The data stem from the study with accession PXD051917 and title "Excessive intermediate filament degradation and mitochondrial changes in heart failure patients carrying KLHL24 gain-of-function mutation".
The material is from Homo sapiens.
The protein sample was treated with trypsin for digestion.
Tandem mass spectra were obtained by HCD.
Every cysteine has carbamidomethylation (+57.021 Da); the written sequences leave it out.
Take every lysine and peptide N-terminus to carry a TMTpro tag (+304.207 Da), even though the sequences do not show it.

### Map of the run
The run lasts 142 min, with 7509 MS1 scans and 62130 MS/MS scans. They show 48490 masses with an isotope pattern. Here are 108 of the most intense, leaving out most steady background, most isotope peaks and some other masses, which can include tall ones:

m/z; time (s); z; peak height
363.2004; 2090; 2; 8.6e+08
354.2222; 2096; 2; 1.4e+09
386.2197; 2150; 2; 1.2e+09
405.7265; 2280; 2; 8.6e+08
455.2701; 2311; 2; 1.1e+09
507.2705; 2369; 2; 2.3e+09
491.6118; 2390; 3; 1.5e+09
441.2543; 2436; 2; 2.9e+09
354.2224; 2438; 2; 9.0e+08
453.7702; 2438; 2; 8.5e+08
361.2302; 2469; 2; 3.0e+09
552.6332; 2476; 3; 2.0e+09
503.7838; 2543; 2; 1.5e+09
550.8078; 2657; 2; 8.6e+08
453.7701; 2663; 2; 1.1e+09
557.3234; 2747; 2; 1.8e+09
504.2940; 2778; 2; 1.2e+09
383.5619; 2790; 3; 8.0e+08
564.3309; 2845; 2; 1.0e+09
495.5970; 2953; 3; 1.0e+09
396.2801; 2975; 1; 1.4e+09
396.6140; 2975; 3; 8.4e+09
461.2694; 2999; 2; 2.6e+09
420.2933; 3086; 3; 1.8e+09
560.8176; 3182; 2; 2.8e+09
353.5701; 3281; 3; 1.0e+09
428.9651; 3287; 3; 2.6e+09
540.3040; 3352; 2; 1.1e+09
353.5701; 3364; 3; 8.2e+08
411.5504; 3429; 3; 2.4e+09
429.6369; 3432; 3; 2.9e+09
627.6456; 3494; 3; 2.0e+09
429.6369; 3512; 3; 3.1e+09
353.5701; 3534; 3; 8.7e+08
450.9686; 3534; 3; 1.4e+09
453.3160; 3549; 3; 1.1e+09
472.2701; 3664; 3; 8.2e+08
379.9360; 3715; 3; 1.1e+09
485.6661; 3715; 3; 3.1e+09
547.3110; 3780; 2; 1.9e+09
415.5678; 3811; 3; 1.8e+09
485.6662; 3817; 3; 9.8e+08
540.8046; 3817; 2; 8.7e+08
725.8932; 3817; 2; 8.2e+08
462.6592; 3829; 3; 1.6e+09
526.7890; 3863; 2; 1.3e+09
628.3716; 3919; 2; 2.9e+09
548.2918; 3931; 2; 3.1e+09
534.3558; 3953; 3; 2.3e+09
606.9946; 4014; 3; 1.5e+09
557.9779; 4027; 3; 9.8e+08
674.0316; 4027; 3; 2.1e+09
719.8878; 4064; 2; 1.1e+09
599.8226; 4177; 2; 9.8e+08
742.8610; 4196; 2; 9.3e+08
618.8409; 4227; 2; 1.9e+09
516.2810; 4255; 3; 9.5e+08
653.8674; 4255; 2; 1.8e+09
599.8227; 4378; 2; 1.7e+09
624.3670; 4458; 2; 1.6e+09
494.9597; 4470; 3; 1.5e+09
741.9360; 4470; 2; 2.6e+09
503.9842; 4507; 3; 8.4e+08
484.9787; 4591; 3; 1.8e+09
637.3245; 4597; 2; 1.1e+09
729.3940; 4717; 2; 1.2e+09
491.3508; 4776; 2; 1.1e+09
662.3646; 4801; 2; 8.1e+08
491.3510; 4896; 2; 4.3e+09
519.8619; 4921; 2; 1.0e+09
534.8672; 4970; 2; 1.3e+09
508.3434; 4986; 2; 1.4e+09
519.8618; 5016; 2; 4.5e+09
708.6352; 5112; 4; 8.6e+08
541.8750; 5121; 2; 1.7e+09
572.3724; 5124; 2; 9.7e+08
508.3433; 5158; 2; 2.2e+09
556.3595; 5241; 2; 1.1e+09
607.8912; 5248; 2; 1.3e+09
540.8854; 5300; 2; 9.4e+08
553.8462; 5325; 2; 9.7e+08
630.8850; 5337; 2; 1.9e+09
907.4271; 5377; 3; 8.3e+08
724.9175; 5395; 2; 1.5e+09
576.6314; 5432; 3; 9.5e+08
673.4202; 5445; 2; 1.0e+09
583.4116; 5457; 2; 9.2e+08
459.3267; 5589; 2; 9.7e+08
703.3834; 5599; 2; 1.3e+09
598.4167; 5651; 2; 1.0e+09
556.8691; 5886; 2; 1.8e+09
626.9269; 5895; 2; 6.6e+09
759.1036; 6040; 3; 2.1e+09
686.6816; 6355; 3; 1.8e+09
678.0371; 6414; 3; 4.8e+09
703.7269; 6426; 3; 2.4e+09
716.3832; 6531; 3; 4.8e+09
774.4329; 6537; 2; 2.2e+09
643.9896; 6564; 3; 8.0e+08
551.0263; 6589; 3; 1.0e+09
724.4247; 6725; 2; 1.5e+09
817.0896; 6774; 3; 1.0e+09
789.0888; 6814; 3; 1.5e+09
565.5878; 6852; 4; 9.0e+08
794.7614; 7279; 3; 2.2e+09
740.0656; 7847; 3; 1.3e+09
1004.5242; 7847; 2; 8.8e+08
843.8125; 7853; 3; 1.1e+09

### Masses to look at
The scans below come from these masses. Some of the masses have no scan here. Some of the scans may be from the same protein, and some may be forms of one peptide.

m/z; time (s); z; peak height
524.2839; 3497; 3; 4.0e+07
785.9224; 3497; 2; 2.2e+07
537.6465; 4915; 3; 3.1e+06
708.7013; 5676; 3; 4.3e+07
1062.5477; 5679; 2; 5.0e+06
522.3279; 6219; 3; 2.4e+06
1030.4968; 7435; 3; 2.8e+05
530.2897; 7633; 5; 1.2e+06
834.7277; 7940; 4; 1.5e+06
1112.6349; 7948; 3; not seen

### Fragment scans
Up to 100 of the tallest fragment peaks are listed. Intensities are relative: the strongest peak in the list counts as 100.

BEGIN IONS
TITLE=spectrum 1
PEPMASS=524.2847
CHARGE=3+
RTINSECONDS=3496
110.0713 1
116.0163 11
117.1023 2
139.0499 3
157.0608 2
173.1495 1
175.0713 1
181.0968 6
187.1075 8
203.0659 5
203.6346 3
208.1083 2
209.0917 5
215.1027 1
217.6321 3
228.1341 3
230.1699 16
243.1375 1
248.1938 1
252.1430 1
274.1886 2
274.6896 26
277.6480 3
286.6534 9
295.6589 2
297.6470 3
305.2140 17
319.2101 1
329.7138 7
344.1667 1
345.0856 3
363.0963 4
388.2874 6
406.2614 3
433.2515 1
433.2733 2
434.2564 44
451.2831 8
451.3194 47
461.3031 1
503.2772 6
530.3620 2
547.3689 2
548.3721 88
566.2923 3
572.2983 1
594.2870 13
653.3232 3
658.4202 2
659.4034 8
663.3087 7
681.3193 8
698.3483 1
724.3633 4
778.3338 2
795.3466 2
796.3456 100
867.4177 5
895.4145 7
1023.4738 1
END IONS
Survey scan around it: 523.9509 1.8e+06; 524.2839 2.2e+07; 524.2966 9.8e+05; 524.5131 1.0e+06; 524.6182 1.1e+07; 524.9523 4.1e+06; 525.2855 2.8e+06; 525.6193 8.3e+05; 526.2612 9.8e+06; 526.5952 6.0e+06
Call: ECSDVQPK
P(correct): 99%
From: NADH dehydrogenase [ubiquinone] 1 alpha subcomplex subunit 2 (NDUFA2, O43678)
Labelled peaks:
175.0713  int SD-CO
187.1075  int DV-CO
203.0659  int SD
215.1027  int DV
228.1341  int VQ
274.6896  y2++
305.2140  intact tag
345.0856  int CSD-H2O
363.0963  int CSD
406.2614  a1
434.2564  b1
451.3194  y1
530.3620  y2-H2O
548.3721  y2
566.2923  a2
594.2870  b2
653.3232  a3
658.4202  y3-H2O
659.4034  y3-NH3
663.3087  b3-H2O
681.3193  b3
778.3338  b4-H2O
796.3456  b4
867.4177  a5
895.4145  b5
1023.4738  b6

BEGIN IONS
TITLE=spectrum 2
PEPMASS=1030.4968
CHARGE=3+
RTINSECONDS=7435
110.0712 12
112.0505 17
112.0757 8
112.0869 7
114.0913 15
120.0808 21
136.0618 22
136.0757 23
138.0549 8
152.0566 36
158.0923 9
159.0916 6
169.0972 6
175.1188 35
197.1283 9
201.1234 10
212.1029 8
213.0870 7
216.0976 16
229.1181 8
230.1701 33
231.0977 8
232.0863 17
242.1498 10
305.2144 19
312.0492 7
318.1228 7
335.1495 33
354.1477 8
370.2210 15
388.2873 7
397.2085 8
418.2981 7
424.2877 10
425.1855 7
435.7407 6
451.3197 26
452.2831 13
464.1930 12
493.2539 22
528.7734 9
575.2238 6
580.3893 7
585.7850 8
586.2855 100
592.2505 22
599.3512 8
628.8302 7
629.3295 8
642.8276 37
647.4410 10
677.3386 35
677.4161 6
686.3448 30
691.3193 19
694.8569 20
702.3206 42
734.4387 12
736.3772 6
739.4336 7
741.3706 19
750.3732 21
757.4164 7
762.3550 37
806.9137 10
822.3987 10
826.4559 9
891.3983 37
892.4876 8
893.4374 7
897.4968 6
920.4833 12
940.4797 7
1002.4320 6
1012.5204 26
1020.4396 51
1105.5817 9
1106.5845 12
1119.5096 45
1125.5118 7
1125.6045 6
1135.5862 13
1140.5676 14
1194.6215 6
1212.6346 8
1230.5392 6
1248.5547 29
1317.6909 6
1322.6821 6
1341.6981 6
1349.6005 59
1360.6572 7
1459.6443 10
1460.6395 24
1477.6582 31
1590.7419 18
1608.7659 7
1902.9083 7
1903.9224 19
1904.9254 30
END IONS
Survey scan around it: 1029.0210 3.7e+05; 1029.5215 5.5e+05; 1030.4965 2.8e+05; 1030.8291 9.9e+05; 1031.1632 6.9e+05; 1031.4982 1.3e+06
Call: not identified

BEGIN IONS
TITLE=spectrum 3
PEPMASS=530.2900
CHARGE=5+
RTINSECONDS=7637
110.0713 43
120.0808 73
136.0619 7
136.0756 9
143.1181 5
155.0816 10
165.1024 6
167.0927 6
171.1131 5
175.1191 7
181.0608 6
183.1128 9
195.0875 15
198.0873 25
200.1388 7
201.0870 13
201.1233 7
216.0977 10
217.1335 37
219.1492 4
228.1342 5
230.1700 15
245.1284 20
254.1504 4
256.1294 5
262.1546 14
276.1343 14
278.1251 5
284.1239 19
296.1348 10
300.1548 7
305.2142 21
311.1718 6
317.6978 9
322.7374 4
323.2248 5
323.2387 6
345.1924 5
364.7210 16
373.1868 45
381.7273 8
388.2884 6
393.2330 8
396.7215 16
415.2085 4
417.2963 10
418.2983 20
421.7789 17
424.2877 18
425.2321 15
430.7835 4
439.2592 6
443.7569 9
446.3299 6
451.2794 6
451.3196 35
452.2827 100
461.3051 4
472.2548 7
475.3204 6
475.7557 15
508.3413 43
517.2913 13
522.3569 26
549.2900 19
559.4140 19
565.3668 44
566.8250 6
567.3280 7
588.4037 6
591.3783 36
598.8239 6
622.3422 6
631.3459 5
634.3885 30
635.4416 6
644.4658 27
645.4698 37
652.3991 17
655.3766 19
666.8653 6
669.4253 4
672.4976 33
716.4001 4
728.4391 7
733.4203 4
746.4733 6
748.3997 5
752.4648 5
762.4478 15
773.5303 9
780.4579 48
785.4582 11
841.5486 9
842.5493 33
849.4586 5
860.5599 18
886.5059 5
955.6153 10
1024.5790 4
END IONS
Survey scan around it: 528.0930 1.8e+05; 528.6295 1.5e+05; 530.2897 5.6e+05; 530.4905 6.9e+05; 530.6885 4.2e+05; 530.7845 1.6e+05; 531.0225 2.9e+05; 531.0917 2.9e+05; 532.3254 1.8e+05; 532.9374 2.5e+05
Call: FLSQPFQVAEVFTGHM(+15.99)GK
P(correct): 99%
From: ATP synthase F(1) complex subunit beta, mitochondrial (ATP5F1B, P06576)
Labelled peaks:
110.0713  imm. H
120.0808  imm. F
278.1251  int TGH-H2O
296.1348  int TGH
300.1548  int VAE
305.2142  intact tag
364.7210  y4-CH4SO++
373.1868  int QPF
393.2330  y5-CH4SO++
396.7215  y4++
424.2877  a1
425.2321  y5++
443.7569  y6-CH4SO++
451.3196  y1
452.2827  b1
472.2548  int PFQV
475.7557  y6++
508.3413  y2
517.2913  y7-CH4SO++
549.2900  y7++
565.3668  b2
566.8250  y8-CH4SO++
567.3280  y8-CH4SO++ isotope
591.3783  y3-CH4SO
598.8239  y8++
634.3885  b3-H2O
652.3991  b3
655.3766  y3
716.4001  y11-CH4SO++
728.4391  y4-CH4SO
748.3997  y11++
752.4648  a4
762.4478  b4-H2O
780.4579  b4
785.4582  y5-CH4SO
849.4586  y5
886.5059  y6-CH4SO
1024.5790  b6

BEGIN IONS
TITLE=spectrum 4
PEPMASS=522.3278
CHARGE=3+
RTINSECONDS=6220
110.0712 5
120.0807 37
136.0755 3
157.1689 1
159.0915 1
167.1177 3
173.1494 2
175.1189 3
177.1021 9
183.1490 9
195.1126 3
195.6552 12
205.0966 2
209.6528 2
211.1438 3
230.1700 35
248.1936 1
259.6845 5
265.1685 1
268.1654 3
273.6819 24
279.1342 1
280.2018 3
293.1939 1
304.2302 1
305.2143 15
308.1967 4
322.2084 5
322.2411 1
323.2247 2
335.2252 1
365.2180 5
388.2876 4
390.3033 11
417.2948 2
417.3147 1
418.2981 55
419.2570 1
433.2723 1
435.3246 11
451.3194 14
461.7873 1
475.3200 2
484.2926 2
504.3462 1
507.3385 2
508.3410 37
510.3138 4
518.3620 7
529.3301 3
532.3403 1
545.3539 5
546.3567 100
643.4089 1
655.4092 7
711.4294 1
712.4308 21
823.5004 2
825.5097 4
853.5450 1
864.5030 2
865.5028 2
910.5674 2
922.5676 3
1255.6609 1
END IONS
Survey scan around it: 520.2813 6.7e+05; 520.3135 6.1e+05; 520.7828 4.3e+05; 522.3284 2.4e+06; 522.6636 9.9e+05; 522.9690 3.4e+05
Call: IQPPLGFGK
P(correct): 99%
From: Voltage-dependent L-type calcium channel subunit alpha-1C (CACNA1C, Q13936) (or a close relative)
Labelled peaks:
120.0807  imm. F
167.1177  int PP-CO
177.1021  int GF-CO
183.1490  int PL-CO
195.1126  int PP
205.0966  int GF
211.1438  int PL
268.1654  int PLG
305.2143  intact tag
308.1967  y6+++
365.2180  int PPLG
390.3033  a1
418.2981  b1
451.3194  y1
461.7873  y6++
508.3410  y2
510.3138  y7++
518.3620  a2
529.3301  b2-NH3
546.3567  b2
643.4089  b3
655.4092  y3
712.4308  y4
825.5097  y5
853.5450  b5
910.5674  b6
922.5676  y6

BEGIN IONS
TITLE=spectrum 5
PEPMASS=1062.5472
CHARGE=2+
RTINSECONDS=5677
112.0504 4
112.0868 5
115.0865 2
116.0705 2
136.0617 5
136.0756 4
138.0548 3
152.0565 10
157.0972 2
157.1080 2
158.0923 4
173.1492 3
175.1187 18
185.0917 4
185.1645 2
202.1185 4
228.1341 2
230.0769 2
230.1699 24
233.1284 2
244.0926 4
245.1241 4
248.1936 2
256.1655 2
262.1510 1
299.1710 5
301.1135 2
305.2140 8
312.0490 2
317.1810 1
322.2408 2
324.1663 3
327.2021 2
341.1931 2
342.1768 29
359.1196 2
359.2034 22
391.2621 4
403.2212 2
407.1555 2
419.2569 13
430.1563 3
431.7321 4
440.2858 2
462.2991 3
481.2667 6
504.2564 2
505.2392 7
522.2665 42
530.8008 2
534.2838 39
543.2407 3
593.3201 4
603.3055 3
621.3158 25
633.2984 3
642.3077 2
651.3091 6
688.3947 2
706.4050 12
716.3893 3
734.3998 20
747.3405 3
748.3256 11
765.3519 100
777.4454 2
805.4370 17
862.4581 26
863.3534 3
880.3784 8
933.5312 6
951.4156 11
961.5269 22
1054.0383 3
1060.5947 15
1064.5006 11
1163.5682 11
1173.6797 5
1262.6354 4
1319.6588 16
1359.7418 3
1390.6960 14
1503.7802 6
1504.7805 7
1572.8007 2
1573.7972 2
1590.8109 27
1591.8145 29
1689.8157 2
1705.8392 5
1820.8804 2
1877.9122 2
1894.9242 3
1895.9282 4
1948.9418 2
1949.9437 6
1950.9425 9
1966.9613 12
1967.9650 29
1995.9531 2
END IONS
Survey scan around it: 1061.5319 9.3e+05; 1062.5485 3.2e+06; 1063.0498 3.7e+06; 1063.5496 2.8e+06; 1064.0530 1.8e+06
Call: NDSLAGVVIADNEYPSR
P(correct): 99%
From: Synaptobrevin homolog YKT6 (YKT6, O15498)
Labelled peaks:
112.0868  imm. R-NH3
136.0756  imm. Y
157.0972  int GV
157.1080  y1-H2O
158.0923  y1-NH3
175.1187  y1
185.0917  int PS
228.1341  int AGV
230.0769  int DN
244.0926  int NE
245.1241  y2-NH3
256.1655  int GVV
262.1510  y2
301.1135  int ADN
305.2140  intact tag
327.2021  int AGVV
341.1931  y3-H2O
342.1768  y3-NH3
359.1196  int DNE
359.2034  y3
391.2621  a1
407.1555  int NEY
419.2569  b1
430.1563  int ADNE
504.2564  y4-H2O
505.2392  y4-NH3
522.2665  y4
534.2838  b2
593.3201  a3
603.3055  b3-H2O
621.3158  b3
633.2984  y5-H2O
651.3091  y5
706.4050  a4
716.3893  b4-H2O
734.3998  b4
747.3405  y6-H2O
748.3256  y6-NH3
765.3519  y6
777.4454  a5
805.4370  b5
862.4581  b6
863.3534  y7-NH3
880.3784  y7
933.5312  a7
951.4156  y8
961.5269  b7
1054.0383  precursor-NH3++
1060.5947  b8
1064.5006  y9
1163.5682  y10
1173.6797  b9
1262.6354  y11
1319.6588  y12
1359.7418  b11
1390.6960  y13
1503.7802  y14
1504.7805  y14 isotope
1572.8007  y15-H2O
1573.7972  y15-NH3
1590.8109  y15
1591.8145  y15 isotope
1705.8392  y16

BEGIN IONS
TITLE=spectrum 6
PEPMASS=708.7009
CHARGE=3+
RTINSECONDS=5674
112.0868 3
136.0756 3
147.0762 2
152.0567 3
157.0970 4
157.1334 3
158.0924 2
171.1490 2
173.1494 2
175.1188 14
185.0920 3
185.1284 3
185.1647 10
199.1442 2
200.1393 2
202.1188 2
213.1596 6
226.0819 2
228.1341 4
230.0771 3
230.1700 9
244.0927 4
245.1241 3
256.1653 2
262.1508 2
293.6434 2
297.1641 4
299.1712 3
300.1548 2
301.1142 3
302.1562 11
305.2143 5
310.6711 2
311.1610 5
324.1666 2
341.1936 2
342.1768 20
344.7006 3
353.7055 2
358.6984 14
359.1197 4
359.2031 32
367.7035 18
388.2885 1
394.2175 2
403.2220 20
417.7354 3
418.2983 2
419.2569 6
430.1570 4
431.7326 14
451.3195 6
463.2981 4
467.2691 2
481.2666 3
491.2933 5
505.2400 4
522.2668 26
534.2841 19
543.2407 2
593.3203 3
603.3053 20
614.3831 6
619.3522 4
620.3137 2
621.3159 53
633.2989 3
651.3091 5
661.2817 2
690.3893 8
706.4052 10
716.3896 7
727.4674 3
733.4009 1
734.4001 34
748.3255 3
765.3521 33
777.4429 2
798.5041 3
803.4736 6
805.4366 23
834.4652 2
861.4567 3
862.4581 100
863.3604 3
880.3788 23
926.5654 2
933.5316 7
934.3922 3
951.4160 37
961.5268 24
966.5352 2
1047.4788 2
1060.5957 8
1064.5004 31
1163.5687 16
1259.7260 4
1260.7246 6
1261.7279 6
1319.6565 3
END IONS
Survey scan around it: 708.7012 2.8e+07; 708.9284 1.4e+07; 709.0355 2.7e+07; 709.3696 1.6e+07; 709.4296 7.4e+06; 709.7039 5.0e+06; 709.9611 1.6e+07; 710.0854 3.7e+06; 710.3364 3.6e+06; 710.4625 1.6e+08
The same neutral mass as scan 5, at another charge and at about the same time. Recurring here: scan 5's y4, y5, y6, y7, y8, y9, y10 and y12.
Call: NDSLAGVVIADNEYPSR
P(correct): 99%
From: Synaptobrevin homolog YKT6 (YKT6, O15498)
Labelled peaks:
112.0868  imm. R-NH3
136.0756  imm. Y
157.0970  int GV
157.1334  int LA-CO
158.0924  y1-NH3
171.1490  int VV-CO
175.1188  y1
185.0920  int PS
185.1284  int LA
185.1647  int VI-CO
199.1442  int VV
213.1596  int VI
226.0819  int NE-H2O
228.1341  int AGV
230.0771  int DN
244.0927  int NE
245.1241  y2-NH3
256.1653  int GVV
262.1508  y2
300.1548  int IAD
301.1142  int ADN
305.2143  intact tag
341.1936  y3-H2O
342.1768  y3-NH3
359.1197  int DNE
359.2031  y3
419.2569  b1
430.1570  int ADNE
505.2400  y4-NH3
522.2668  y4
534.2841  b2
593.3203  a3
603.3053  b3-H2O
621.3159  b3
633.2989  y5-H2O
651.3091  y5
706.4052  a4
716.3896  b4-H2O
734.4001  b4
748.3255  y6-NH3
765.3521  y6
777.4429  a5
805.4366  b5
834.4652  a6
862.4581  b6
863.3604  y7-NH3
880.3788  y7
933.5316  a7
934.3922  y8-NH3
951.4160  y8
961.5268  b7
1047.4788  y9-NH3
1060.5957  b8
1064.5004  y9
1163.5687  y10
1319.6565  y12

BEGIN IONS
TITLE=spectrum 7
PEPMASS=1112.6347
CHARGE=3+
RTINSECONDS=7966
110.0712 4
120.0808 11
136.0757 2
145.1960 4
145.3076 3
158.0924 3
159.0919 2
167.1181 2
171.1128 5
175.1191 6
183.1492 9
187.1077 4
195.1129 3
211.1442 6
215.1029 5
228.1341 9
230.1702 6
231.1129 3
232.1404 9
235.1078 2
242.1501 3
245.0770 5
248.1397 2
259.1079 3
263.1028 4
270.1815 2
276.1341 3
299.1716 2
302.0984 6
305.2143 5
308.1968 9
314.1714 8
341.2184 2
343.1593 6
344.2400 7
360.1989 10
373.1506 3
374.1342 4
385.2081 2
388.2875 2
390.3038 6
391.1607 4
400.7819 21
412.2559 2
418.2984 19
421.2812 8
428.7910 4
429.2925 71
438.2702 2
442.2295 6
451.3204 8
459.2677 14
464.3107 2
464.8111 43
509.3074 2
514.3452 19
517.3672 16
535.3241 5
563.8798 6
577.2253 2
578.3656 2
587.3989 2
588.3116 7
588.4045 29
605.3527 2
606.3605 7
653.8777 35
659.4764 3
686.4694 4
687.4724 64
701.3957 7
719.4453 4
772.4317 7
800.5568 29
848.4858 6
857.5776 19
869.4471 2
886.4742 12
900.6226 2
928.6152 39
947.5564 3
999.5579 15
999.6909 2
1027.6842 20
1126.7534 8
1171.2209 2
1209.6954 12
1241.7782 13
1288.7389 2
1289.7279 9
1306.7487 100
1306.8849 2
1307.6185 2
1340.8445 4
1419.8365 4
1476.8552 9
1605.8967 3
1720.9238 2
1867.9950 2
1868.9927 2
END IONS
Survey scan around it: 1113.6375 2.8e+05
Call: IVAVIGAVVDVQFDEGLPPILNALEVQGR
P(correct): 99%
From: ATP synthase F(1) complex subunit beta, mitochondrial (ATP5F1B, P06576)
Labelled peaks:
120.0808  imm. F
158.0924  y1-NH3
167.1181  int PP-CO
171.1128  int VA
175.1191  y1
183.1492  int LP-CO
187.1077  int VD-CO
195.1129  int PP
211.1442  int LP
215.1029  int VD
228.1341  int VQ
232.1404  y2
235.1078  int FD-CO
242.1501  int IGA
245.0770  int DE
248.1397  int QF-CO
263.1028  int FD
270.1815  int VAV
276.1341  int QF
299.1716  int LNA
302.0984  int DEG
305.2143  intact tag
308.1968  int LPP
314.1714  int VVD
341.2184  int ILN
343.1593  int DVQ
360.1989  y3
385.2081  int AVVD
390.3038  a1
391.1607  int QFD
412.2559  int ILNA
418.2984  b1
421.2812  int LPPI
438.2702  int PILN
442.2295  int VDVQ
459.2677  y4
509.3074  int PILNA
517.3672  b2
535.3241  int PPILN
588.3116  y5
588.4045  b3
605.3527  y11++
606.3605  int PPILNA
653.8777  y12++
659.4764  a4
687.4724  b4
701.3957  y6
772.4317  y7
800.5568  b5
857.5776  b6
869.4471  y8-NH3
886.4742  y8
900.6226  a7
928.6152  b7
999.5579  y9
999.6909  a8
1027.6842  b8
1126.7534  b9
1209.6954  y11
1241.7782  b10
1288.7389  y12-H2O
1289.7279  y12-NH3
1306.7487  y12
1340.8445  b11
1419.8365  y13
1476.8552  y14
1605.8967  y15
1720.9238  y16
1867.9950  y17
1868.9927  y17 isotope

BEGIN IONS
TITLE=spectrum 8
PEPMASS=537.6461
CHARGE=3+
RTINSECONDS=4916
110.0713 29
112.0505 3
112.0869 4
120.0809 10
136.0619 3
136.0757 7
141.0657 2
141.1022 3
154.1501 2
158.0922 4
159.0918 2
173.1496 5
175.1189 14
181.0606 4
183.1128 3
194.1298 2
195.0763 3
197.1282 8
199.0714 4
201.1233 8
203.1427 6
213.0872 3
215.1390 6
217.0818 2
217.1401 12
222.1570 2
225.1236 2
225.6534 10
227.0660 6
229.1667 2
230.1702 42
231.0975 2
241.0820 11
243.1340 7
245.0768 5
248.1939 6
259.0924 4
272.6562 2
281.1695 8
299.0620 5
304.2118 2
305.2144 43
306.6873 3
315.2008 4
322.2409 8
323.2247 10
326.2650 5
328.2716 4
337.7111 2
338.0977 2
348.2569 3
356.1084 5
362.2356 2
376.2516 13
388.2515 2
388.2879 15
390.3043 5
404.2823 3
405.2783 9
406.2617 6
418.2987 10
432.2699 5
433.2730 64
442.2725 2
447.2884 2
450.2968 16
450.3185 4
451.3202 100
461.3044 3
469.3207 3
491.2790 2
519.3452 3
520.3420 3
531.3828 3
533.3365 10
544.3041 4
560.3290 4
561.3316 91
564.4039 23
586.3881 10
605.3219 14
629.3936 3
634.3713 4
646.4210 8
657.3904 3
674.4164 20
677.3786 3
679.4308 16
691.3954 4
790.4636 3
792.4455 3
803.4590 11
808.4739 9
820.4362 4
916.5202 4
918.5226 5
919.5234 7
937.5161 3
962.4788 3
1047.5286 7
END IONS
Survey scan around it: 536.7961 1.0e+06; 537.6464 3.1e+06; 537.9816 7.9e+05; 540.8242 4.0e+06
Call: QQLEEDLK
P(correct): 99%
From: Voltage-dependent L-type calcium channel subunit alpha-1C (CACNA1C, Q13936) (or a close relative)
Labelled peaks:
215.1390  int LE-CO
217.0818  int ED-CO
225.1236  int LE-H2O
227.0660  int ED-H2O
231.0975  int EE-CO
241.0820  int EE-H2O
243.1340  int LE
245.0768  int ED
259.0924  int EE
305.2144  intact tag
405.2783  a1
433.2730  b1
451.3202  y1
533.3365  a2
544.3041  b2-NH3
561.3316  b2
564.4039  y2
646.4210  a3
657.3904  b3-NH3
674.4164  b3
679.4308  y3
790.4636  y4-H2O
803.4590  b4
808.4739  y4
937.5161  y5
1047.5286  b6

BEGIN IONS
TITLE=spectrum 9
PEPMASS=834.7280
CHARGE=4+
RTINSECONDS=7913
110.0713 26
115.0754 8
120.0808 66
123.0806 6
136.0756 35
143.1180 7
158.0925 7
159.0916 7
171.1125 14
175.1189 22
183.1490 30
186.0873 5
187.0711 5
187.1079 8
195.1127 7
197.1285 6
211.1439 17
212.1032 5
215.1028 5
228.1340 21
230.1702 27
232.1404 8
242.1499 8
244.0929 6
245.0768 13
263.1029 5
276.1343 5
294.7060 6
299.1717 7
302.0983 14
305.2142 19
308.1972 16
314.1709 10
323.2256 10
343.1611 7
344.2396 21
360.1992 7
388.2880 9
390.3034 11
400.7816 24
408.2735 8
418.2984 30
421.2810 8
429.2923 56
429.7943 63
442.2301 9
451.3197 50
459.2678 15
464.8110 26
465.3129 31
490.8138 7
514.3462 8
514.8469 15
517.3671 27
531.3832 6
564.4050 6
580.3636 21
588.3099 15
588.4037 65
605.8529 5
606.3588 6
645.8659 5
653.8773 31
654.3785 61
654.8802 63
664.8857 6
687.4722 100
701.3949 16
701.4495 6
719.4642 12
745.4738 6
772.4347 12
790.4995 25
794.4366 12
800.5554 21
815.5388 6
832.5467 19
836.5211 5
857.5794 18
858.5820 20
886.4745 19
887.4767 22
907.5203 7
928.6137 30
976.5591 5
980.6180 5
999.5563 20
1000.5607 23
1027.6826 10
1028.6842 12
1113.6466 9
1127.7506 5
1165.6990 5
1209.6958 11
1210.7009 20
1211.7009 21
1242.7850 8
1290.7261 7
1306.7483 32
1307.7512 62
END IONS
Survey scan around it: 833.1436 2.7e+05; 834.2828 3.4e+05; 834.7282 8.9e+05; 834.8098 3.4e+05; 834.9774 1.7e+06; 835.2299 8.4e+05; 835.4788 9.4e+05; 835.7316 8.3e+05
The same neutral mass as scan 7, at another charge. Recurring here: that scan's y5, y6, y7, y8, y9, y11, y12 and y12++.
Call: IVAVIGAVVDVQFDEGLPPILNALEVQGR
P(correct): 99%
From: ATP synthase F(1) complex subunit beta, mitochondrial (ATP5F1B, P06576)
Labelled peaks:
120.0808  imm. F
158.0925  y1-NH3
175.1189  y1
228.1340  int GAV
232.1404  y2
242.1499  int IGA
299.1717  int LNA
302.0983  int DEG
305.2142  intact tag
308.1972  int LPP
314.1709  int VVD
343.1611  int DVQ
360.1992  y3
390.3034  a1
418.2984  b1
421.2810  int LPPI
442.2301  int VDVQ
459.2678  y4
517.3671  b2
588.3099  y5
588.4037  b3
606.3588  int PPILNA
653.8773  y12++
687.4722  b4
701.3949  y6
772.4347  y7
800.5554  b5
857.5794  b6
858.5820  b6 isotope
886.4745  y8
928.6137  b7
999.5563  y9
1000.5607  y9 isotope
1027.6826  b8
1028.6842  b8 isotope
1209.6958  y11
1306.7483  y12
Probable co-eluting peptide: LLSTLFANYAGADAPIEK [z=3] - y1 451.3197, b2 531.3832, y2 580.3636, b4 719.4642, y4 790.4995, b5 832.5467, y6 976.5591

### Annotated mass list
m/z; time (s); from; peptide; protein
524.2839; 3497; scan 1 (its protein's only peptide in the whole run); ECSDVQPK; NDUFA2 (rests on one peptide)
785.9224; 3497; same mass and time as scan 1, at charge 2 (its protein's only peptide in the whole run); ECSDVQPK; NDUFA2 (rests on one peptide)
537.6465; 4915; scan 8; QQLEEDLK; CACNA1C (or a close relative)
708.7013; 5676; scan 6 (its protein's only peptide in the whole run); NDSLAGVVIADNEYPSR; YKT6 (rests on one peptide)
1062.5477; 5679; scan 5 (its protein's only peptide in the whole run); NDSLAGVVIADNEYPSR; YKT6 (rests on one peptide)
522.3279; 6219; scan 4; IQPPLGFGK; CACNA1C (or a close relative)
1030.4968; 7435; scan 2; no label; -
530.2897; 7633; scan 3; FLSQPFQVAEVFTGHM(+15.99)GK; ATP5F1B
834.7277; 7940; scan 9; IVAVIGAVVDVQFDEGLPPILNALEVQGR; ATP5F1B
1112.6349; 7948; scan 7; IVAVIGAVVDVQFDEGLPPILNALEVQGR; ATP5F1B

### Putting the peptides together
- Scans 3, 7 and 9: 2 peptides of ATP synthase F(1) complex subunit beta, mitochondrial (ATP5F1B, P06576). These scans cover residues 63-91 and 463-480 of its 529 residues.
- Scans 4 and 8: 2 peptides of Voltage-dependent L-type calcium channel subunit alpha-1C (CACNA1C, Q13936). These scans cover residues 428-435 and 1572-1580 of its 2221 residues. Each could also come from a close relative.